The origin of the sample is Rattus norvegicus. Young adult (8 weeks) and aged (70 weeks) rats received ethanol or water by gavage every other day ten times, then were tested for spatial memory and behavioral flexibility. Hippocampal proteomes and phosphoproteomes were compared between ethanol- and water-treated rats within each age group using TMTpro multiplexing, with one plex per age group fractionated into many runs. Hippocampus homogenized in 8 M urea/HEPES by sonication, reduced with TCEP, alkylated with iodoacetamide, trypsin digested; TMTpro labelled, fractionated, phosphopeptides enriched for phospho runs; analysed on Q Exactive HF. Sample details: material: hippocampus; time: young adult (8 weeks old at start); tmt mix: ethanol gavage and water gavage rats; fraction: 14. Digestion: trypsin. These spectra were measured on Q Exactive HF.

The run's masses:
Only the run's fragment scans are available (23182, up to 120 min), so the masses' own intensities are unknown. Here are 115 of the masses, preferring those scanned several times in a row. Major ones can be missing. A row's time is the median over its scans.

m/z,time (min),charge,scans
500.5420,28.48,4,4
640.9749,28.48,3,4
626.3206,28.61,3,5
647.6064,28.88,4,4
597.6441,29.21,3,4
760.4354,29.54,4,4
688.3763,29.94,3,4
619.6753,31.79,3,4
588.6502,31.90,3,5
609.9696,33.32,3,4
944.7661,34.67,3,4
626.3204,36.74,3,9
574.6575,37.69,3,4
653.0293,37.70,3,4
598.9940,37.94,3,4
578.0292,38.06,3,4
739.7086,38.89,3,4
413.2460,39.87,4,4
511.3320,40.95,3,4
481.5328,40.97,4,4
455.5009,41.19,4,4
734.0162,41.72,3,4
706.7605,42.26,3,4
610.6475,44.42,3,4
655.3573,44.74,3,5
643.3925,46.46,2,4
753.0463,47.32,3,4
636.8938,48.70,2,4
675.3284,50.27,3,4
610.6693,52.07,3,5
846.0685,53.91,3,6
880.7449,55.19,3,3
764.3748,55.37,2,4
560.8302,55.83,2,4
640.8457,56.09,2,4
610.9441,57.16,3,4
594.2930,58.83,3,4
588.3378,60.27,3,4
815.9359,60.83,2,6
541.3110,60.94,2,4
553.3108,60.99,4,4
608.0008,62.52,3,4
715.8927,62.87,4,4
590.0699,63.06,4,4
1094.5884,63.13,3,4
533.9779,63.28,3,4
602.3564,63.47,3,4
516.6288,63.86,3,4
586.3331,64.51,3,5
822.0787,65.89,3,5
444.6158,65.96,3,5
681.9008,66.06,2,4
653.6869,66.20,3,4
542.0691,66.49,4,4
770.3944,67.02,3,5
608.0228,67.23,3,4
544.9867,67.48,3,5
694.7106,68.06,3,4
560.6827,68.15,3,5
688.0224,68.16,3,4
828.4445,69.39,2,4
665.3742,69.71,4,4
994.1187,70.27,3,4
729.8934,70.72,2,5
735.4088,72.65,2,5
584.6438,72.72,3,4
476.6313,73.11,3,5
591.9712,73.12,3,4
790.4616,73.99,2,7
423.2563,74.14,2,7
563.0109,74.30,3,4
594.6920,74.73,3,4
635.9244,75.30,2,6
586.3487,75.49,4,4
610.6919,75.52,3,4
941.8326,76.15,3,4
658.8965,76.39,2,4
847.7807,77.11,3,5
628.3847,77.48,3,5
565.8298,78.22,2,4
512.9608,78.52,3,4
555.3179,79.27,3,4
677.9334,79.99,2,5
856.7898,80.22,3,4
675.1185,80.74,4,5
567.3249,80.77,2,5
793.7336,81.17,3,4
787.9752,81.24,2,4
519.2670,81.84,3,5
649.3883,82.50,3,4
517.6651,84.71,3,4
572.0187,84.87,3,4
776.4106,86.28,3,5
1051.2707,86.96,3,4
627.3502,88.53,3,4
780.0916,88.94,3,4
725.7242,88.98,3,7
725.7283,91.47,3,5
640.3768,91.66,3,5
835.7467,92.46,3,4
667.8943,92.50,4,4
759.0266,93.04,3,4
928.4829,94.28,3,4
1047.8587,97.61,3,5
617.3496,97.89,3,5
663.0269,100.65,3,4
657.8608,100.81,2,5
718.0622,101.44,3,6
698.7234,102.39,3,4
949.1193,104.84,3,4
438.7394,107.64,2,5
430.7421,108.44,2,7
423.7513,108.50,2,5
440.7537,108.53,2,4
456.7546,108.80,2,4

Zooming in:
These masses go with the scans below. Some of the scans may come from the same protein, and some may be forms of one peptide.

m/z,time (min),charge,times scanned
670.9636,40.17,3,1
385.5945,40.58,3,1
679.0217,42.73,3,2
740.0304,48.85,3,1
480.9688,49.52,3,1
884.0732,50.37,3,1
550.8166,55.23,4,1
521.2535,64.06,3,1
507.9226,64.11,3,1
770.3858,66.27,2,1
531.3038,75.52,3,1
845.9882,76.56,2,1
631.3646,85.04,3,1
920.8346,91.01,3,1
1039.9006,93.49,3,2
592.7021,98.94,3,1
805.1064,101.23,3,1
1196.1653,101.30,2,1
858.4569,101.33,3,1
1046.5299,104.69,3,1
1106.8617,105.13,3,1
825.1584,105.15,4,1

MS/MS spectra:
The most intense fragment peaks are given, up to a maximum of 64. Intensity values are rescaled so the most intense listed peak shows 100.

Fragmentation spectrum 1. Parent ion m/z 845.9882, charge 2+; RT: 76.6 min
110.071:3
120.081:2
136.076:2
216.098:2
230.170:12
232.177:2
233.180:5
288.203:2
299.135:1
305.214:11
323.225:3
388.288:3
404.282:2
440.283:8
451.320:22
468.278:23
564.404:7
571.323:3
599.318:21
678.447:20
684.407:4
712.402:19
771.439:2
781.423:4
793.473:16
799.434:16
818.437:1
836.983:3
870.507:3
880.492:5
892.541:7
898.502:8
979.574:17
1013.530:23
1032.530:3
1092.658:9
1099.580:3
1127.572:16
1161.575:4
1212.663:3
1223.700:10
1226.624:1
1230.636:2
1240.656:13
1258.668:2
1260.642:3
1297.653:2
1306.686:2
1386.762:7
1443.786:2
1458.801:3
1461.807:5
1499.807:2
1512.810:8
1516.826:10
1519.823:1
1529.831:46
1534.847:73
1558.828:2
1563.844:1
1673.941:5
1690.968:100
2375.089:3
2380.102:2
Peak assignments: 451.32 y1 +K(tmtpro), 564.40 y2 +L, 678.45 y3 +N, 793.47 y4 +D, 892.54 y5 +V, 979.57 y6 +S, 1092.66 y7 +L, 1223.70 y8 +M, 468.28 b1 +(tmtpro)-Y, 599.32 b2 +M, 712.40 b3 +L, 799.43 b4 +S, 898.50 b5 +V, 1013.53 b6 +D, 1127.57 b7 +N, 1240.66 b8 +L, 781.42 b4-18, 880.49 b5-18, 440.28 a1, 571.32 a2, 684.41 a3, 771.44 a4, 870.51 a5, 1099.58 a7, 1212.66 a8, 836.98 precursor-18^2, 1690.97 precursor, 136.08 immonium Y, 305.21 whole tag
Proposed peptide: (tmtpro)-YMLSVDNLK(tmtpro)
How sure: secure
Source protein: Dynamin-1 (Dnm1, P21575)

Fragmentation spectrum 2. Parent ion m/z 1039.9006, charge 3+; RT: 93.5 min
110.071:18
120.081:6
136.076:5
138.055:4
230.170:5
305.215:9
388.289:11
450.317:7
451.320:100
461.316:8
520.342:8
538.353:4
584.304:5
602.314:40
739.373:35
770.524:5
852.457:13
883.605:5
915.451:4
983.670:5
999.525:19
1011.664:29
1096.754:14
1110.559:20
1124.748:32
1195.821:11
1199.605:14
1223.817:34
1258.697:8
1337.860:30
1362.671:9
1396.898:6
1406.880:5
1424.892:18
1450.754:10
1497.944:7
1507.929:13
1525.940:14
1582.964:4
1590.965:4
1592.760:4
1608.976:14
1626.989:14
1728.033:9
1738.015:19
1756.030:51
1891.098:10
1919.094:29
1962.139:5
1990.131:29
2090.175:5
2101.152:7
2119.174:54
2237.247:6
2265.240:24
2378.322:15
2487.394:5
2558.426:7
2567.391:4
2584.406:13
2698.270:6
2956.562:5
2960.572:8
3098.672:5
Peak assignments: 451.32 y1 +K(tmtpro), 602.31 y2 +C(triox), 739.37 y3 +H, 852.46 y4 +L, 999.53 y5 +F, 1199.61 y7 +AE, 1362.67 y8 +Y, 1592.76 y10 +TE, 461.32 b1 +(tmtpro)-R, 770.52 b4 +PLV, 883.61 b5 +L, 1011.66 b6 +Q, 1124.75 b7 +L, 1223.82 b8 +V, 1337.86 b9 +N, 1424.89 b10 +S, 1525.94 b11 +T, 1626.99 b12 +T, 1756.03 b13 +E, 1919.09 b14 +Y, 1990.13 b15 +A, 2119.17 b16 +E, 1258.70 b19^2 +FLH, 584.30 y2-18, 1110.56 y6-18, 1406.88 b10-18, 1507.93 b11-18, 1608.98 b12-18, 1738.02 b13-18, 2101.15 b16-18, 983.67 a6, 1096.75 a7, 1195.82 a8, 1396.90 a10, 1497.94 a11, 1728.03 a13, 1891.10 a14, 1962.14 a15, 110.07 immonium H, 120.08 immonium F, 136.08 immonium Y, 305.22 whole tag
Proposed peptide: (tmtpro)-RPLVLQLVNSTTEYAEFLHC(triox)K(tmtpro)
How sure: probable
Source protein: Dynamin-1 (Dnm1, P21575)

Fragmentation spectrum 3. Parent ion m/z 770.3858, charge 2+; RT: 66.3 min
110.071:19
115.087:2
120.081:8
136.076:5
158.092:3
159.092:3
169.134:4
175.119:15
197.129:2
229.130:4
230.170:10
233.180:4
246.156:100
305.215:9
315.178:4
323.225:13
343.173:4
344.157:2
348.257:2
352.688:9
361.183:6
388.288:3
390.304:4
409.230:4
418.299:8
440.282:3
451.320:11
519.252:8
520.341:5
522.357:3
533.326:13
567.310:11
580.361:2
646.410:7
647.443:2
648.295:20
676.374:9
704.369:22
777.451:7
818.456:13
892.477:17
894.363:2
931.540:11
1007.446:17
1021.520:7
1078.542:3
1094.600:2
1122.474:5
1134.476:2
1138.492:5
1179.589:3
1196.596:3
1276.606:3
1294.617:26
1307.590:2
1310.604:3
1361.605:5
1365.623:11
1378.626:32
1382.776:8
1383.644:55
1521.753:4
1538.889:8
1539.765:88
Peak assignments: 175.12 y1 +R, 246.16 y2 +A, 361.18 y3 +D, 519.25 y5 +GT, 648.30 y6 +E, 894.36 y8 +MD, 1007.45 y9 +L, 1122.47 y10 +D, 418.30 b1 +(tmtpro)-L, 533.33 b2 +D, 646.41 b3 +L, 777.45 b4 +M, 892.48 b5 +D, 1021.52 b6 +E, 1078.54 b7 +G, 1179.59 b8 +T, 1294.62 b9 +D, 158.09 y1-17, 229.13 y2-17, 343.17 y3-18, 344.16 y3-17, 1276.61 b9-18, 390.30 a1, 1539.77 precursor, 305.22 whole tag
Proposed peptide: (tmtpro)-LDLMDEGTDAR
How sure: secure
Source protein: Dynamin-1 (Dnm1, P21575) (or a close relative)

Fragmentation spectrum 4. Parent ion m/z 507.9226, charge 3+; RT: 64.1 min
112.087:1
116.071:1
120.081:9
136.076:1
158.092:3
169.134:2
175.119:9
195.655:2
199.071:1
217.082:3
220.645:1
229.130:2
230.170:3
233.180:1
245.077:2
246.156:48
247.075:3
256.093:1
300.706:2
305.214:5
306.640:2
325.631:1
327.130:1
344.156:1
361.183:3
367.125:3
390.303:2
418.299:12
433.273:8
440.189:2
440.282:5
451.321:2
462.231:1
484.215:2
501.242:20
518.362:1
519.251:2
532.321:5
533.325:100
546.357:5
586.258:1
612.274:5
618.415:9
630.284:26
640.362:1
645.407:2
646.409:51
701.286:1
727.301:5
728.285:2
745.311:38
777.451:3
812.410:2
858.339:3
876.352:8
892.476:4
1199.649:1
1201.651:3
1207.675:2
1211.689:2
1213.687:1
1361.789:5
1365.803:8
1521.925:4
Relative to scan 3, the neutral mass is about 18.01 Da lighter. Shared peaks include that scan's b1, b2, b3, b4, b5, y1, y2 and y3. Shifted by that mass: that scan's y5 to 501.24, y6 to 630.28, y8 to 876.35.
Peak assignments: 175.12 y1 +R, 246.16 y2 +A, 361.18 y3 +D, 501.24 y5 +GT(-h2o), 630.28 y6 +E, 745.31 y7 +D, 876.35 y8 +M, 418.30 b1 +(tmtpro)-L, 533.33 b2 +D, 646.41 b3 +L, 777.45 b4 +M, 892.48 b5 +D, 158.09 y1-17, 229.13 y2-17, 344.16 y3-17, 484.22 y5-17, 612.27 y6-18, 306.64 y6-18^2, 727.30 y7-18, 728.29 y7-17, 858.34 y8-18, 390.30 a1, 618.42 a3, 199.07 int(T(-h2o)D), 217.08 int(DE-28), 245.08 int(DE), 247.08 int(MD), 256.09 int(GT(-h2o)D), 327.13 int(GT(-h2o)DA), 112.09 immonium R-17, 305.21 whole tag
Proposed peptide: (tmtpro)-LDLMDEGT(-h2o)DAR
How sure: uncertain
Alternative assignments: (tmtpro)-LDLMDE(-h2o)GTDAR - outside chance
Same sequence; the site is what is uncertain.
Source protein: Dynamin-1 (Dnm1, P21575) (or a close relative), if the peptide is right

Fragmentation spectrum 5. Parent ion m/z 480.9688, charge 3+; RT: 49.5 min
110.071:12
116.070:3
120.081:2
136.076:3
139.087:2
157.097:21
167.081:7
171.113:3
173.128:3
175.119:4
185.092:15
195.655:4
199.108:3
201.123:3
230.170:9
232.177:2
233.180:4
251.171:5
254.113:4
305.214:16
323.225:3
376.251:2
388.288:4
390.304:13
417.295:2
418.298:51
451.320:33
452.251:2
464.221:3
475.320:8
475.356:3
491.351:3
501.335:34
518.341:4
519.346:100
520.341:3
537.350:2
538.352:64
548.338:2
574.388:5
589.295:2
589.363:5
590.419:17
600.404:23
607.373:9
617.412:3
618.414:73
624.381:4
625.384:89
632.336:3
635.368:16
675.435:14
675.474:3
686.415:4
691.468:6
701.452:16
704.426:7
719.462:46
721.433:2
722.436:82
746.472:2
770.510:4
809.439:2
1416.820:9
Peak assignments: 451.32 y1 +K(tmtpro), 538.35 y2 +S, 625.38 y3 +S, 722.44 y4 +P, 418.30 b1 +(tmtpro)-I, 519.35 b2 +T, 618.41 b3 +V, 719.46 b4 +T, 520.34 y2-18, 607.37 y3-18, 704.43 y4-18, 501.34 b2-18, 600.40 b3-18, 701.45 b4-18, 390.30 a1, 491.35 a2, 590.42 a3, 691.47 a4, 157.10 int(PS-28), 167.08 int(PS-18), 171.11 int(TP-28), 173.13 int(TV-28), 185.09 int(PS), 199.11 int(TP), 201.12 int(TV), 305.21 whole tag
Proposed peptide: (tmtpro)-ITVTPSSK(tmtpro)
How sure: secure
Source protein: Nodal modulator 1 (Nomo1, D3ZSA9)

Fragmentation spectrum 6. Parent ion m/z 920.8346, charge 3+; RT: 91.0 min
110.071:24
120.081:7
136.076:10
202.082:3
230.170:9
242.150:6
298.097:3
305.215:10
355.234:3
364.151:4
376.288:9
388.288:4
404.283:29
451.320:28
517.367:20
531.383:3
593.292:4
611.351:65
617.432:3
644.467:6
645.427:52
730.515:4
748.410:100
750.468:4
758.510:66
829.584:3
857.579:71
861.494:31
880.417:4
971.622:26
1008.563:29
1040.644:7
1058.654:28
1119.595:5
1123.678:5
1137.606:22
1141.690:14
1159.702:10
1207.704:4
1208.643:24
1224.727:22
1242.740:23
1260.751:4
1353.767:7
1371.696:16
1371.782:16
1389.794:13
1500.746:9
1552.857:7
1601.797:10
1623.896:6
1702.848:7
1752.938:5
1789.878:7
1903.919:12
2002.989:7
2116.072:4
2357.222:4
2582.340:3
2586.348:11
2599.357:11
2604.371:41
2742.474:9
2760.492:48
Peak assignments: 451.32 y1 +K(tmtpro), 611.35 y2 +C(cam), 748.41 y3 +H, 861.49 y4 +L, 1008.56 y5 +F, 1137.61 y6 +E, 1208.64 y7 +A, 1371.70 y8 +Y, 1500.75 y9 +E, 1601.80 y10 +T, 1702.85 y11 +T, 1789.88 y12 +S, 1903.92 y13 +N, 2002.99 y14 +V, 2116.07 y15 +L, 2357.22 y17 +LQ, 404.28 b1 +(tmtpro)-V, 517.37 b2 +L, 645.43 b3 +Q, 758.51 b4 +L, 857.58 b5 +V, 971.62 b6 +N, 1058.65 b7 +S, 1159.70 b8 +T, 1260.75 b9 +T, 1389.79 b10 +E, 1552.86 b11 +Y, 1623.90 b12 +A, 1752.94 b13 +E, 1119.60 y6-18, 1040.64 b7-18, 1141.69 b8-18, 1242.74 b9-18, 1371.78 b10-18, 376.29 a1, 617.43 a3, 730.52 a4, 829.58 a5, 2760.49 precursor, 202.08 int(NS), 242.15 int(LQ), 298.10 int(HC(cam)), 355.23 int(LQL), 364.15 int(EYA), 110.07 immonium H, 120.08 immonium F, 136.08 immonium Y, 305.22 whole tag
Proposed peptide: (tmtpro)-VLQLVNSTTEYAEFLHC(cam)K(tmtpro)
How sure: secure
Source protein: Dynamin-1 (Dnm1, P21575)

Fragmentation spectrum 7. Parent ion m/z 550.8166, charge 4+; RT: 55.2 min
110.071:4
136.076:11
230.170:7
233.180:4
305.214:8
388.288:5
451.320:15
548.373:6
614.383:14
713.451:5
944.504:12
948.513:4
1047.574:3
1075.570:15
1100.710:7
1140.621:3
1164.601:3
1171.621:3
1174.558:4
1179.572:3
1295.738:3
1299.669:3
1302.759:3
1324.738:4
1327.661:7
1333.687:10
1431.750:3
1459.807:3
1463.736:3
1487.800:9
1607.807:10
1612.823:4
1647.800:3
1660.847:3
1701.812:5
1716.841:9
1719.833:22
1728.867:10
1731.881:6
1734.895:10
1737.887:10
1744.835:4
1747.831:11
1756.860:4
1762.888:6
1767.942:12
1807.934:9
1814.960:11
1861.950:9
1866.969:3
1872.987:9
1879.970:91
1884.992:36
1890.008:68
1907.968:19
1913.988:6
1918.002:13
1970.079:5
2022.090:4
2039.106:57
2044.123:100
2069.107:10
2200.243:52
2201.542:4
Peak assignments: 451.32 y1 +K(tmtpro), 614.38 y2 +Y, 713.45 y3 +V, 1463.74 y9, 1324.74 b6, 1487.80 b7 +Y, 1459.81 a7, 2200.24 precursor, 136.08 immonium Y, 305.21 whole tag
Proposed peptide: (tmtpro)-K(tmtpro)ESYSVYVYK(tmtpro) and a sodium ion in place of a proton (+21.982 Da), position not fixed by the fragments
How sure: uncertain
Source protein: Histone H2B type 1 (Q00715), if the peptide is right

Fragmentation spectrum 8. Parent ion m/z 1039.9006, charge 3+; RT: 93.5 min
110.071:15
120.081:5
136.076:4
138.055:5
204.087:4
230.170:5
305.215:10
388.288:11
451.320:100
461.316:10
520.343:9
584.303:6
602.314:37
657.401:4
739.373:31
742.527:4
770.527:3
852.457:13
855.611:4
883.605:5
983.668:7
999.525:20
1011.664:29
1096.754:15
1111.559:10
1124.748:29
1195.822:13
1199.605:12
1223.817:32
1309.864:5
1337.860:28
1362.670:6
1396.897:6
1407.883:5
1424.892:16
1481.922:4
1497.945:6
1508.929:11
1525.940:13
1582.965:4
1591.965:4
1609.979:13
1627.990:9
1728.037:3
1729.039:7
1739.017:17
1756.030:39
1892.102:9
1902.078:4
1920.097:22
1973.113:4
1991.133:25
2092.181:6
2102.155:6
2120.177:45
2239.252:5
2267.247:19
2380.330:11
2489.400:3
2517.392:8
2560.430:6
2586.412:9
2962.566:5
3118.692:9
Same precursor as scan 2 and at about the same time. Recurring here: scan 2's b13, y1, y2, y3, y4, y5, y7 and y8.
Peak assignments: 451.32 y1 +K(tmtpro), 602.31 y2 +C(triox), 739.37 y3 +H, 852.46 y4 +L, 999.53 y5 +F, 1199.61 y7 +AE, 1362.67 y8 +Y, 461.32 b1 +(tmtpro)-R, 770.53 b4 +PLV, 883.61 b5 +L, 1011.66 b6 +Q, 1124.75 b7 +L, 1223.82 b8 +V, 1337.86 b9 +N, 1424.89 b10 +S, 1525.94 b11 +T, 1756.03 b13 +TE, 584.30 y2-18, 1739.02 b13-17, 1902.08 b14-17, 1973.11 b15-17, 2102.16 b16-17, 742.53 a4, 855.61 a5, 983.67 a6, 1096.75 a7, 1195.82 a8, 1309.86 a9, 1396.90 a10, 1497.95 a11, 1728.04 a13, 110.07 immonium H, 120.08 immonium F, 136.08 immonium Y, 305.22 whole tag, 1729.04 a13 M+1
Proposed peptide: (tmtpro)-RPLVLQLVNSTTEYAEFLHC(triox)K(tmtpro)
How sure: probable
Source protein: Dynamin-1 (Dnm1, P21575)

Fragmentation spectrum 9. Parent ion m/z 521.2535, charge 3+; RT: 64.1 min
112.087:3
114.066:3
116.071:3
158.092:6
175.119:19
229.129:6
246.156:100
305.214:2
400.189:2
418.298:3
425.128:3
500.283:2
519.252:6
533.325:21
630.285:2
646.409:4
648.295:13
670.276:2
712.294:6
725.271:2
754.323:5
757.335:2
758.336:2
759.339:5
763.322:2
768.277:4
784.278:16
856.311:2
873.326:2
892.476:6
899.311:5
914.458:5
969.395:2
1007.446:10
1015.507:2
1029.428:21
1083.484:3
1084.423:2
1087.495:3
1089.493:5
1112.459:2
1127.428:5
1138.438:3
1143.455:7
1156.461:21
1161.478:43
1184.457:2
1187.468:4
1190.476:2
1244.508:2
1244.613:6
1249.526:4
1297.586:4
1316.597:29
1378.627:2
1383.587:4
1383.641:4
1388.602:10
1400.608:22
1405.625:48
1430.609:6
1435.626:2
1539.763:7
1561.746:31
Compared with scan 3, this peptide measures about 21.98 Da heavier. The peaks in common include scan 3's b1, b2, b3, y1, y2, y5 and y6. Shifted by that mass: scan 3's b5 to 914.46, b9 to 1316.60, y9 to 1029.43.
Peak assignments: 175.12 y1 +R, 246.16 y2 +A, 519.25 y5 +GTD, 648.30 y6 +E, 1029.43 y9 +LMD(na), 418.30 b1 +(tmtpro)-L, 533.33 b2 +D, 646.41 b3 +L, 914.46 b5 +MD(na), 1316.60 b9, 158.09 y1-17, 229.13 y2-17, 630.29 y6-18, 768.28 y7-17, 899.31 y8-17, 1127.43 y10-17, 1561.75 precursor, 425.13 int(D(na)EGT), 112.09 immonium R-17, 305.21 whole tag
Proposed peptide: (tmtpro)-LDLMDEGTDAR with a sodium ion in place of a proton (+21.982 Da); the site is not settled
How sure: probable
Source protein: Dynamin-1 (Dnm1, P21575) (or a close relative)

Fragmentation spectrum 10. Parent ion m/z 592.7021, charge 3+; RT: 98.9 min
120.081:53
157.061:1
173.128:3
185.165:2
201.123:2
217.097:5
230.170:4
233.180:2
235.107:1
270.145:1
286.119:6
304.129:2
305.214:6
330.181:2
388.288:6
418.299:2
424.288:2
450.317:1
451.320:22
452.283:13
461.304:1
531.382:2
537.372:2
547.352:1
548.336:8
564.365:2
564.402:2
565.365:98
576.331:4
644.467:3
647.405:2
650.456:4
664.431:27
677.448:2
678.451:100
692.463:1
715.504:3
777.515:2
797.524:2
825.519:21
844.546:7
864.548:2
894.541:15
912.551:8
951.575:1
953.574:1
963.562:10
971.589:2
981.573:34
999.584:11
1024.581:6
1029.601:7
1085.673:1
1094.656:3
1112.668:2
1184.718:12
Peak assignments: 451.32 y1 +K(tmtpro), 664.43 y3 +VN, 777.52 y4 +L, 864.55 y5 +S, 951.58 y6 +S, 452.28 b1 +(tmtpro)-F, 565.37 b2 +L, 678.45 b3 +L, 825.52 b4 +F, 912.55 b5 +S, 999.58 b6 +S, 1112.67 b7 +L, 548.34 y2-17, 647.41 y3-17, 547.35 b2-18, 894.54 b5-18, 981.57 b6-18, 1094.66 b7-18, 424.29 a1, 537.37 a2, 650.46 a3, 797.52 a4, 971.59 a6, 173.13 int(SL-28), 201.12 int(SL), 217.10 int(FS-18), 235.11 int(FS), 120.08 immonium F, 305.21 whole tag
Proposed peptide: (tmtpro)-FLLFSSLVNK(tmtpro)
How sure: secure
Source protein: Nodal modulator 1 (Nomo1, D3ZSA9)

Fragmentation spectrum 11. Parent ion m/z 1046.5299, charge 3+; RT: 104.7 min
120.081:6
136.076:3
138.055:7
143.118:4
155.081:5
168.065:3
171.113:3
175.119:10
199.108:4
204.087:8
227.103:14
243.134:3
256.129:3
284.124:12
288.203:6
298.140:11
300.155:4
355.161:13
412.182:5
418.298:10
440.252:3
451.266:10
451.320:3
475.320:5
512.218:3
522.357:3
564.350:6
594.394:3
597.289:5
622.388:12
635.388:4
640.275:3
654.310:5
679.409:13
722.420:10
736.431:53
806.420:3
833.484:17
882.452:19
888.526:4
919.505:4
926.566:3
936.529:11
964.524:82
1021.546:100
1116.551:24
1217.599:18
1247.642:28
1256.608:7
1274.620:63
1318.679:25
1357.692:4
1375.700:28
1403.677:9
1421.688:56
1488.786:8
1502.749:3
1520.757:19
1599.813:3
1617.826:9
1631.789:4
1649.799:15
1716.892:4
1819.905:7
Peak assignments: 175.12 y1 +R, 288.20 y2 +L, 451.27 y3 +Y, 564.35 y4 +L, 635.39 y5 +A, 722.42 y6 +S, 882.45 y7 +C(cam), 1116.55 y9 +AY, 1217.60 y10 +T, 1274.62 y11 +G, 1421.69 y12 +F, 1520.76 y13 +V, 1649.80 y14 +E, 1819.91 y16 +GL, 418.30 b1 +(tmtpro)-L, 475.32 b2 +G, 622.39 b3 +F, 679.41 b4 +G, 736.43 b5 +G, 833.48 b6 +P, 964.52 b7 +M, 1021.55 b8 +G, 1247.64 b10 +PE, 1318.68 b11 +A, 1375.70 b12 +G, 1488.79 b13 +L, 1617.83 b14 +E, 1716.89 b15 +V, 1256.61 y11-18, 1403.68 y12-18, 1502.75 y13-18, 1631.79 y14-18, 1357.69 b12-18, 1599.81 b14-18, 594.39 a3, 936.53 a7, 143.12 int(GL-28), 155.08 int(GP), 171.11 int(GL), 199.11 int(PE-28), 227.10 int(PE), 243.13 int(LE), 284.12 int(GPE), 298.14 int(PEA), 300.16 int(GLE), 355.16 int(GPEA), 512.22 int(PMGPE), 597.29 int(PEAGLE), 120.08 immonium F, 136.08 immonium Y
Proposed peptide: (tmtpro)-LGFGGPMGPEAGLEVFGTAYC(cam)SALYLR
How sure: secure
Source protein: Glycerol-3-phosphate phosphatase (Pgp, D3ZDK7)

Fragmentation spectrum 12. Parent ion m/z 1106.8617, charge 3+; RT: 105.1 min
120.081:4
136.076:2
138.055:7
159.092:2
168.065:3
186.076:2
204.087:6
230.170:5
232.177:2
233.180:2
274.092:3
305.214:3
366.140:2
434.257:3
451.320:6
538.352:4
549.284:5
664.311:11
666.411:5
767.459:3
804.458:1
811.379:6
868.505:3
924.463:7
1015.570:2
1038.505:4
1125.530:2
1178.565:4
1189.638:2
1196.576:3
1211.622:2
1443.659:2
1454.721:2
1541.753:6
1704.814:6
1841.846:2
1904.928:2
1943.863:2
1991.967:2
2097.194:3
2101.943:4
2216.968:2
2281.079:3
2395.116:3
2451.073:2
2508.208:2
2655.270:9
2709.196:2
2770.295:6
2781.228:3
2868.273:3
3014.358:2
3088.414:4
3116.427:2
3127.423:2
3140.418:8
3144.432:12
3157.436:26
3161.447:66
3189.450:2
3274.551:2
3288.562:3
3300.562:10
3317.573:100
Peak assignments: -
Proposed peptide: no reliable match

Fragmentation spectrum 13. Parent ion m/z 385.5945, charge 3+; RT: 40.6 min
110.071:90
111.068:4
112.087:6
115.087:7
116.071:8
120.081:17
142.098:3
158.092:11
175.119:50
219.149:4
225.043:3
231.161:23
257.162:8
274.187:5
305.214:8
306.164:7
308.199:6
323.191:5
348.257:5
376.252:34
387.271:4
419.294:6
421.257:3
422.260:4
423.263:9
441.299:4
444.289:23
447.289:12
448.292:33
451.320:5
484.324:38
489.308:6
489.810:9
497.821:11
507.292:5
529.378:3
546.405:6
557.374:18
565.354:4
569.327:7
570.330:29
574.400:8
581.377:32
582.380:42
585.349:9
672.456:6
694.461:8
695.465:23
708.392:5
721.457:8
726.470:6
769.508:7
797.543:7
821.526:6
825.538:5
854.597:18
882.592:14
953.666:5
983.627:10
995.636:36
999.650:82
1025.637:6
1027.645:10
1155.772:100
Peak assignments: 175.12 y1 +R, 274.19 y2 +V, 387.27 y3 +I, 484.32 y4 +P, 581.38 y5 +P, 694.46 y6 +L, 231.16 b1^2 +(tmtpro)-R, 574.40 b2 +L, 441.30 b5^2 +PPI, 158.09 y1-17, 257.16 y2-17, 557.37 b2-17, 546.41 a2, 308.20 int(LPP), 112.09 immonium R-17, 305.21 whole tag
Proposed peptide: (tmtpro)-RLPPIVR
How sure: probable
Alternative assignments: (tmtpro)-RIPPIVR - outside chance
The I/L forms fit the peaks equally well.
Source protein: Spermine synthase (Sms, Q3MIE9)

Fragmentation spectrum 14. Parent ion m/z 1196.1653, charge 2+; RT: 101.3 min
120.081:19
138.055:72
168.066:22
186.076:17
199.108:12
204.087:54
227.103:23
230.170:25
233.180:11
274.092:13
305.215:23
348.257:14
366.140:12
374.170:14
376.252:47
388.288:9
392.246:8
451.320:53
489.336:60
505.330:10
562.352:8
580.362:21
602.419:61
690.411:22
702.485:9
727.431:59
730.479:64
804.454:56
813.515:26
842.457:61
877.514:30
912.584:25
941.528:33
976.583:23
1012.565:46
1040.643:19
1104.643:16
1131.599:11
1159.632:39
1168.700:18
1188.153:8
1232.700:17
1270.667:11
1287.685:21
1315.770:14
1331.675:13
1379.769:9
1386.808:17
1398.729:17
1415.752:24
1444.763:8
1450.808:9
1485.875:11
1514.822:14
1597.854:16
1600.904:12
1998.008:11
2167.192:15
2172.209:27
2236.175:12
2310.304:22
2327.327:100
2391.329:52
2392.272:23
Peak assignments: 451.32 y1 +K(tmtpro), 580.36 y2 +E, 727.43 y3 +F, 842.46 y4 +D, 941.53 y5 +V, 1012.57 y6 +A, 1159.63 y7 +F, 1287.69 y8 +Q, 1415.75 y9 +Q, 1514.82 y10 +V, 376.25 b1 +(tmtpro)-A, 489.34 b2 +L, 602.42 b3 +L, 730.48 b4 +Q, 877.51 b5 +M(ox), 976.58 b6 +V, 1104.64 b7 +Q, 1232.70 b8 +Q, 1379.77 b9 +F, 1450.81 b10 +A, 562.35 y2-18, 1270.67 y8-17, 1398.73 y9-17, 1597.85 y11-64, 813.52 b5-64, 912.58 b6-64, 1040.64 b7-64, 1168.70 b8-64, 1315.77 b9-64, 1386.81 b10-64, 1485.88 b11-64, 1600.90 b12-64, 348.26 a1, 702.49 a4, 2391.33 precursor, 120.08 immonium F, 305.22 whole tag
Proposed peptide: (tmtpro)-ALLQM(ox)VQQFAVDFEK(tmtpro)
How sure: secure
Source protein: Dynamin-1 (Dnm1, P21575) (or a close relative)

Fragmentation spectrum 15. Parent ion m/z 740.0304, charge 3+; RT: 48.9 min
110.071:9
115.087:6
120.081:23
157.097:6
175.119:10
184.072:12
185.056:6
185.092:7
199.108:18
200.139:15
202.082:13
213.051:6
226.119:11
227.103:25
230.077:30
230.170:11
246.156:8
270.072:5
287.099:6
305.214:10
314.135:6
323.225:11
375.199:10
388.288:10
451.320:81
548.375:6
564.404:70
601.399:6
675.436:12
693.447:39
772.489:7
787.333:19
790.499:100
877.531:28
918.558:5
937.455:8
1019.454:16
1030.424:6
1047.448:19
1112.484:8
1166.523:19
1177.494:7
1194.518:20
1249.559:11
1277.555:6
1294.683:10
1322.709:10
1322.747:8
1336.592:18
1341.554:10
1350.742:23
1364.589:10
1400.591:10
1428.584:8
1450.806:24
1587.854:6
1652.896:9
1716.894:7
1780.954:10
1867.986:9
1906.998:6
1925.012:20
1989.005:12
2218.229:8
Peak assignments: 451.32 y1 +K(tmtpro), 564.40 y2 +L, 693.45 y3 +E, 790.50 y4 +P, 877.53 y5 +S, 1587.85 y10, 1716.89 y11 +E, 1989.01 y14 +GSQ, 230.08 b2 +ND, 287.10 b3 +G, 787.33 b7, 1047.45 b9 +PY, 1194.52 b10 +F, 1341.55 b11 +M(ox), 1428.58 b12 +S, 675.44 y3-18, 772.49 y4-18, 1652.90 y11-64, 1780.95 y12-64, 1867.99 y13-64, 1925.01 y14-64, 213.05 b2-17, 270.07 b3-17, 1030.42 b9-17, 1177.49 b10-17, 1277.56 b11-64, 1364.59 b12-64, 202.08 a2, 1019.45 a9, 1166.52 a10, 1400.59 a12, 157.10 int(SP-28), 185.09 int(SP), 199.11 int(PE-28), 227.10 int(PE), 314.14 int(SPE), 120.08 immonium F, 305.21 whole tag
Proposed peptide: NDGSQERPYFM(ox)SPELK(tmtpro)
How sure: secure
Source protein: Choline transporter-like protein (Slc44a2, A0A8L2QQY0)

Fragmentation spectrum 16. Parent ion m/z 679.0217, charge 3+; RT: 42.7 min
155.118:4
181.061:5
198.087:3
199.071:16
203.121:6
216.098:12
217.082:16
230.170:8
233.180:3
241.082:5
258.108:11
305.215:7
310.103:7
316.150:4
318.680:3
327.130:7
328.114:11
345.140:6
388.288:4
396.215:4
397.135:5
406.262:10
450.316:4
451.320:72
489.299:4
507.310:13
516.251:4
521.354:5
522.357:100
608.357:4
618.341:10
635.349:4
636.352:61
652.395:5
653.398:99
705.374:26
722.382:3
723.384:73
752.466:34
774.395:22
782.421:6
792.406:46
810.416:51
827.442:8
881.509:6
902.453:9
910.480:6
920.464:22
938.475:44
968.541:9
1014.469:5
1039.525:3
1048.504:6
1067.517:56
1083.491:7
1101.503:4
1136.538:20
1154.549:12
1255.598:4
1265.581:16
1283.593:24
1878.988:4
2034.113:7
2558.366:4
Peak assignments: 451.32 y1 +K(tmtpro), 522.36 y2 +A, 653.40 y3 +M, 752.47 y4 +V, 881.51 y5 +E, 968.54 y6 +S, 406.26 b1 +(tmtpro)-T, 507.31 b2 +T, 636.35 b3 +E, 723.38 b4 +S, 810.42 b5 +S, 938.48 b6 +Q, 1067.52 b7 +E, 1154.55 b8 +S, 1283.59 b9 +E, 489.30 b2-18, 618.34 b3-18, 705.37 b4-18, 792.41 b5-18, 920.46 b6-18, 1136.54 b8-18, 1265.58 b9-18, 608.36 a3, 782.42 a5, 910.48 a6, 1039.53 a7, 1255.60 a9, 198.09 int(SQ-18), 199.07 int(ES-18), 216.10 int(SQ), 217.08 int(ES), 258.11 int(QE), 316.15 int(SEV), 327.13 int(SQE-18), 345.14 int(SQE), 305.22 whole tag
Proposed peptide: (tmtpro)-TTESSQESEVMAK(tmtpro)
How sure: secure
Source protein: Diacylglycerol kinase (Dgkd, A0ABK0M875)

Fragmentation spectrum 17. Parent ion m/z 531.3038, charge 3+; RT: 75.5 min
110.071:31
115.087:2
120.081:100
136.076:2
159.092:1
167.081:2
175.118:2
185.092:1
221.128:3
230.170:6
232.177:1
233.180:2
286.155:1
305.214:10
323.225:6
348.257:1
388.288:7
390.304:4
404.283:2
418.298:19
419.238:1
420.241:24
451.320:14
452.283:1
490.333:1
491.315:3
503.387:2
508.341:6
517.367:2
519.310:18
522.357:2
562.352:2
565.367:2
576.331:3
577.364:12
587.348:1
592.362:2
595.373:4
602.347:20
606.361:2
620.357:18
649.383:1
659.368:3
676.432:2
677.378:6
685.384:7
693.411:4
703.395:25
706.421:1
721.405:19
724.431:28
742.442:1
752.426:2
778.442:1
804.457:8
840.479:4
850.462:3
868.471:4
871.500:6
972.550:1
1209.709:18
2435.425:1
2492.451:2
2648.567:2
Peak assignments: 451.32 y1 +K(tmtpro), 508.34 y2 +G, 577.36 y3 +S(-h2o), 724.43 y4 +F, 871.50 y5 +F, 972.55 y6 +T, 420.24 b1 +(tmtpro)-D, 519.31 b2 +V, 620.36 b3 +T, 721.41 b4 +T, 868.47 b5 +F, 490.33 y2-18, 706.42 y4-18, 602.35 b3-18, 703.40 b4-18, 850.46 b5-18, 491.32 a2, 592.36 a3, 693.41 a4, 840.48 a5, 120.08 immonium F, 305.21 whole tag
Proposed peptide: (tmtpro)-DVTTFFS(-h2o)GK(tmtpro)
How sure: favoured
Source protein: ADP-ribosylation factor GTPase-activating protein 1 (Arfgap1, Q62848), if the peptide is right

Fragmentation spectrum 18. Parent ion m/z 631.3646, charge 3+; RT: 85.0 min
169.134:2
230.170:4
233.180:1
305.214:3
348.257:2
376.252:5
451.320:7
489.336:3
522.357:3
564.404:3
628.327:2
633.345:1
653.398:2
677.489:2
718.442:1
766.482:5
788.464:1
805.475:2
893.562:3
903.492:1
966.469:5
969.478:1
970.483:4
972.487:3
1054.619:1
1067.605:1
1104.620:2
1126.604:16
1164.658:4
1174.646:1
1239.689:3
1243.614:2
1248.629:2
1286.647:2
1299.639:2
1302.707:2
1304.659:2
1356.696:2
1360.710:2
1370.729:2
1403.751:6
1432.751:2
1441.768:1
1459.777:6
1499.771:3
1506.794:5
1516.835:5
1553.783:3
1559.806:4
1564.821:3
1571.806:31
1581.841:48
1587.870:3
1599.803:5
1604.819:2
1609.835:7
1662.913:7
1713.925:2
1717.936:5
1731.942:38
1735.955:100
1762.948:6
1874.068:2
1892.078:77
Peak assignments: 451.32 y1 +K(tmtpro), 522.36 y2 +A, 653.40 y3 +M, 766.48 y4 +I, 903.49 y5 +D(na), 1174.65 y8 +SLA, 1302.71 y10 +GA, 1403.75 y11 +T, 1516.84 y12 +I, 376.25 b1 +(tmtpro)-A, 489.34 b2 +I, 718.44 b5 +TGA, 805.48 b6 +S, 1126.60 b9 +LAD(na), 1239.69 b10 +I, 1370.73 b11 +M, 1441.77 b12 +A, 348.26 a1, 1892.08 precursor, 305.21 whole tag
Proposed peptide: (tmtpro)-AITGASLADIMAK(tmtpro) and a sodium ion in place of a proton (+21.982 Da), position not fixed by the fragments
How sure: uncertain
Source protein: Large ribosomal subunit protein eL24 (Rpl24, P83732), if the peptide is right

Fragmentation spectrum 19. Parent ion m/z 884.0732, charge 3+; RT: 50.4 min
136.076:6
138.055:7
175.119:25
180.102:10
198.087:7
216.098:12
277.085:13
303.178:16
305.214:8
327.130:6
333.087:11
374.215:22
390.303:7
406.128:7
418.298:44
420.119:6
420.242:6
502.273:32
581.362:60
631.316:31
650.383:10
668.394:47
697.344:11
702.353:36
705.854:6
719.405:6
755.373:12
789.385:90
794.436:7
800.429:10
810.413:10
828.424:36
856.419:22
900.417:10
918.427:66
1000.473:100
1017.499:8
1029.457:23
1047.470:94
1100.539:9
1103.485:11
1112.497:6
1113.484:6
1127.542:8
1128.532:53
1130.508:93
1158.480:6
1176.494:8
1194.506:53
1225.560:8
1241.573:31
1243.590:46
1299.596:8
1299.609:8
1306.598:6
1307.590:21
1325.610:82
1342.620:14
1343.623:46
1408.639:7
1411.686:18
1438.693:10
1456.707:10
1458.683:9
Peak assignments: 175.12 y1 +R, 303.18 y2 +Q, 374.22 y3 +A, 502.27 y4 +Q, 631.32 y5 +E, 702.35 y6 +A, 789.39 y7 +S, 918.43 y8 +E, 1047.47 y9 +E, 1194.51 y10 +M(ox), 1307.59 y11 +L, 1408.64 y12 +T, 418.30 b1 +(tmtpro)-L, 581.36 b2 +Y, 668.39 b3 +S, 828.42 b4 +C(cam), 1000.47 b6 +GD, 1128.53 b7 +Q, 1343.62 b9 +NT, 1456.71 b10 +L, 900.42 y8-18, 1029.46 y9-18, 1130.51 y10-64, 1176.49 y10-18, 1243.59 y11-64, 1458.68 y13-64, 650.38 b3-18, 810.41 b4-18, 1325.61 b9-18, 1438.69 b10-18, 390.30 a1, 800.43 a4, 1100.54 a7, 198.09 int(NT-18), 216.10 int(NT), 277.09 int(M(ox)E), 333.09 int(C(cam)GD), 406.13 int(M(ox)EE), 420.12 int(SC(cam)GD), 136.08 immonium Y, 305.21 whole tag
Proposed peptide: (tmtpro)-LYSC(cam)GDQNTLM(ox)EESAEQAQR
How sure: secure
Source protein: Dynamin-1 (Dnm1, P21575)

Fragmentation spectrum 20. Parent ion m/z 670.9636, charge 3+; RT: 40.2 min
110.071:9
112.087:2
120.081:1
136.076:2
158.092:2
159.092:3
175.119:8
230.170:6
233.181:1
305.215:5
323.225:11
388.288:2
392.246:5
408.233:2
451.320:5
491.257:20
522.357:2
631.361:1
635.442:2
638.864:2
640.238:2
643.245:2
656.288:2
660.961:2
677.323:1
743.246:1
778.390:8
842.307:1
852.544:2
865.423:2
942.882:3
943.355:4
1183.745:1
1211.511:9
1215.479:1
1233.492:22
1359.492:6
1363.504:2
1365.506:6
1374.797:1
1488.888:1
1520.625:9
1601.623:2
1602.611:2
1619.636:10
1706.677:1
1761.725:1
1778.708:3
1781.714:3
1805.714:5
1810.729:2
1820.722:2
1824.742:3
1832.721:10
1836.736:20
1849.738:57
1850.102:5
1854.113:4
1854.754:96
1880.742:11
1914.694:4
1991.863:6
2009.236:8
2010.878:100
Peak assignments: -
Proposed peptide: not identified

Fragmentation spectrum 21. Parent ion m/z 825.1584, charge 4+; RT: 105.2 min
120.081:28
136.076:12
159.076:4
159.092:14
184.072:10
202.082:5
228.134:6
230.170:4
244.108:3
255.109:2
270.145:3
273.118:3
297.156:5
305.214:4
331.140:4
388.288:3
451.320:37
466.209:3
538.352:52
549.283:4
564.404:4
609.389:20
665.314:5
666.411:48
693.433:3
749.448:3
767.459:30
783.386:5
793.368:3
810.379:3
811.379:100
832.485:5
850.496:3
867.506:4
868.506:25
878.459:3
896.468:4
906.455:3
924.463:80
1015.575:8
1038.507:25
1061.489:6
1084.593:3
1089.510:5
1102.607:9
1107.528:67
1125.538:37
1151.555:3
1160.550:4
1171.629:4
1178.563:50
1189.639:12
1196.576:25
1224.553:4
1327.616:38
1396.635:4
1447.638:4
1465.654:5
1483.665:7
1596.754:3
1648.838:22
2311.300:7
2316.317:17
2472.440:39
Peak assignments: 451.32 y1 +K(tmtpro), 538.35 y2 +S, 609.39 y3 +A, 666.41 y4 +G, 767.46 y5 +T, 868.51 y6 +T, 1015.58 y7 +F, 1102.61 y8 +S, 1189.64 y9 +S, 549.28 b2 +(tmtpro)-ED, 811.38 b4 +DF, 924.46 b5 +L, 1038.51 b6 +N, 1125.54 b7 +S, 1196.58 b8 +A, 1327.62 b9 +M, 749.45 y5-18, 850.50 y6-18, 1084.59 y8-18, 1171.63 y9-18, 793.37 b4-18, 906.46 b5-18, 1107.53 b7-18, 1178.56 b8-18, 1396.64 b10-18, 1483.67 b11-18, 1596.75 b12-18, 783.39 a4, 896.47 a5, 159.08 int(SA), 184.07 int(NS-18), 202.08 int(NS), 228.13 int(LN), 244.11 int(GW), 255.11 int(NSA-18), 273.12 int(NSA), 331.14 int(SGW), 120.08 immonium F, 136.08 immonium Y, 159.09 immonium W, 305.21 whole tag
Proposed peptide: (tmtpro)-EDDFLNSAMSSLYSGWSSFTTGASK(tmtpro) selected as M+1
How sure: probable
Source protein: ADP-ribosylation factor GTPase-activating protein 1 (Arfgap1, Q62848)

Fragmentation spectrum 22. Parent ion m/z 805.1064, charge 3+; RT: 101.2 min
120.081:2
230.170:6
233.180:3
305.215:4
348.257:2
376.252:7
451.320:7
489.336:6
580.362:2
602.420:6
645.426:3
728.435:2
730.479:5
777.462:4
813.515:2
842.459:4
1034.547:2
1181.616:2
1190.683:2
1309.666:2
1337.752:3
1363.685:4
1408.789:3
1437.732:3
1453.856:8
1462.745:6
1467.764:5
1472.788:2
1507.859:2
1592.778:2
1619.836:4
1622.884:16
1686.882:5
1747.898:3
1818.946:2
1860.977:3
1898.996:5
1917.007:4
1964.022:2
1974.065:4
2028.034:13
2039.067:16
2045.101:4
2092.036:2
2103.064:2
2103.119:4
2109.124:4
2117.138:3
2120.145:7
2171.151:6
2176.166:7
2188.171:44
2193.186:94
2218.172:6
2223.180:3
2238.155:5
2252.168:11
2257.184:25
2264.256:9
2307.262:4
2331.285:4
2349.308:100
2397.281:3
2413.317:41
Peak assignments: -
Proposed peptide: no reliable match

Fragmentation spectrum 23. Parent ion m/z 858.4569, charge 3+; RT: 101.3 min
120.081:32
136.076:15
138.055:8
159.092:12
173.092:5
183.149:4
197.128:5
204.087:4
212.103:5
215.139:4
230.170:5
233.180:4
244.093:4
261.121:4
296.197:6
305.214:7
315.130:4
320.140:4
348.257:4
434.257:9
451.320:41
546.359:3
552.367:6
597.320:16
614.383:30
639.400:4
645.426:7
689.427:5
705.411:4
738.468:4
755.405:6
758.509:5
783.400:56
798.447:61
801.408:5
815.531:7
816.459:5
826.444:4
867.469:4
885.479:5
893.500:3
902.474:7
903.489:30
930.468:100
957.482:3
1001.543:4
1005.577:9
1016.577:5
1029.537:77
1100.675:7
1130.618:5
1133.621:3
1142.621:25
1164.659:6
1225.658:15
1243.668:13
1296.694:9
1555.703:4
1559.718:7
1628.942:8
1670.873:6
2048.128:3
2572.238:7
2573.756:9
Peak assignments: 451.32 y1 +K(tmtpro), 614.38 y2 +Y, 816.46 y3 +W(ox), 903.49 y4 +S, 1016.58 y5 +L, 1130.62 y6 +N, 434.26 b1 +(tmtpro)-E, 597.32 b2 +Y, 783.40 b3 +W, 930.47 b4 +F, 1029.54 b5 +V, 1142.62 b6 +L, 1243.67 b7 +T, 1670.87 b11, 798.45 y3-18, 885.48 y4-18, 1225.66 b7-18, 1296.69 b8-18, 755.41 a3, 902.47 a4, 1001.54 a5, 173.09 int(TA), 197.13 int(LT-18), 215.14 int(LT), 244.09 int(EN), 315.13 int(AEN), 120.08 immonium F, 136.08 immonium Y, 159.09 immonium W, 305.21 whole tag
Proposed peptide: (tmtpro)-EYWFVLTAENLSW(ox)YK(tmtpro)
How sure: probable
Source protein: Dynamin-1 (Dnm1, P21575)

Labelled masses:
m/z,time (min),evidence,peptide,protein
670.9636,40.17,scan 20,unknown,-
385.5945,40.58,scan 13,(tmtpro)-RLPPIVR,Sms
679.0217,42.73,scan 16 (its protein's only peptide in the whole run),(tmtpro)-TTESSQESEVMAK(tmtpro),Dgkd (rests on one peptide)
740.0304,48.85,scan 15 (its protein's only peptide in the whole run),NDGSQERPYFM(ox)SPELK(tmtpro),Slc44a2 (rests on one peptide)
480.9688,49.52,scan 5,(tmtpro)-ITVTPSSK(tmtpro),Nomo1
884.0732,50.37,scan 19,(tmtpro)-LYSC(cam)GDQNTLM(ox)EESAEQAQR,Dnm1
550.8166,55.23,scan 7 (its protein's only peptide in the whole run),(tmtpro)-K(tmtpro)ESYSVYVYK(tmtpro) with a sodium ion in place of a proton (+21.982 Da); the site is not settled (only a guess),"Histone H2B type 1 (Q00715), if the peptide is right (rests on one peptide)"
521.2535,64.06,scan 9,(tmtpro)-LDLMDEGTDAR with a sodium ion in place of a proton (+21.982 Da); the site is not settled,Dnm1 (or a close relative)
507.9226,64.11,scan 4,(tmtpro)-LDLMDEGT(-h2o)DAR (uncertain),"Dnm1 (or a close relative), if the peptide is right"
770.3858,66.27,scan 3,(tmtpro)-LDLMDEGTDAR,Dnm1 (or a close relative)
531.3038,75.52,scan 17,(tmtpro)-DVTTFFS(-h2o)GK(tmtpro) (uncertain),"Arfgap1, if the peptide is right"
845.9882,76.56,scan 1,(tmtpro)-YMLSVDNLK(tmtpro),Dnm1
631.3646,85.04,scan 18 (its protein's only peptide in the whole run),(tmtpro)-AITGASLADIMAK(tmtpro) with a sodium ion in place of a proton (+21.982 Da) (unlocalised) (only a guess),"Rpl24, if the peptide is right (rests on one peptide)"
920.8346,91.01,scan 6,(tmtpro)-VLQLVNSTTEYAEFLHC(cam)K(tmtpro),Dnm1
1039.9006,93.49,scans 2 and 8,(tmtpro)-RPLVLQLVNSTTEYAEFLHC(triox)K(tmtpro),Dnm1
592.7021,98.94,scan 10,(tmtpro)-FLLFSSLVNK(tmtpro),Nomo1
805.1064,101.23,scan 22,unknown,-
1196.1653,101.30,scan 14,(tmtpro)-ALLQM(ox)VQQFAVDFEK(tmtpro),Dnm1 (or a close relative)
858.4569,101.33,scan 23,(tmtpro)-EYWFVLTAENLSW(ox)YK(tmtpro),Dnm1
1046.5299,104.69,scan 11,(tmtpro)-LGFGGPMGPEAGLEVFGTAYC(cam)SALYLR,Pgp
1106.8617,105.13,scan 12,unknown,-
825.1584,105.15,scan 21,(tmtpro)-EDDFLNSAMSSLYSGWSSFTTGASK(tmtpro) selected as M+1,Arfgap1

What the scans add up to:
- Scans 1, 2, 3, 6, 8, 9, 14, 19 and 23: 7 peptides of Dynamin-1 (Dnm1, P21575). These scans cover residues 67-87, 207-217, 328-342, 540-554, 563-571 and 705-724 of its 864 residues. 2 of the peptides could also come from a close relative. Scan 4 may belong here too.
- Scans 5 and 10: 2 peptides of Nodal modulator 1 (Nomo1, D3ZSA9). These scans cover residues 227-236 and 755-762 of its 1230 residues.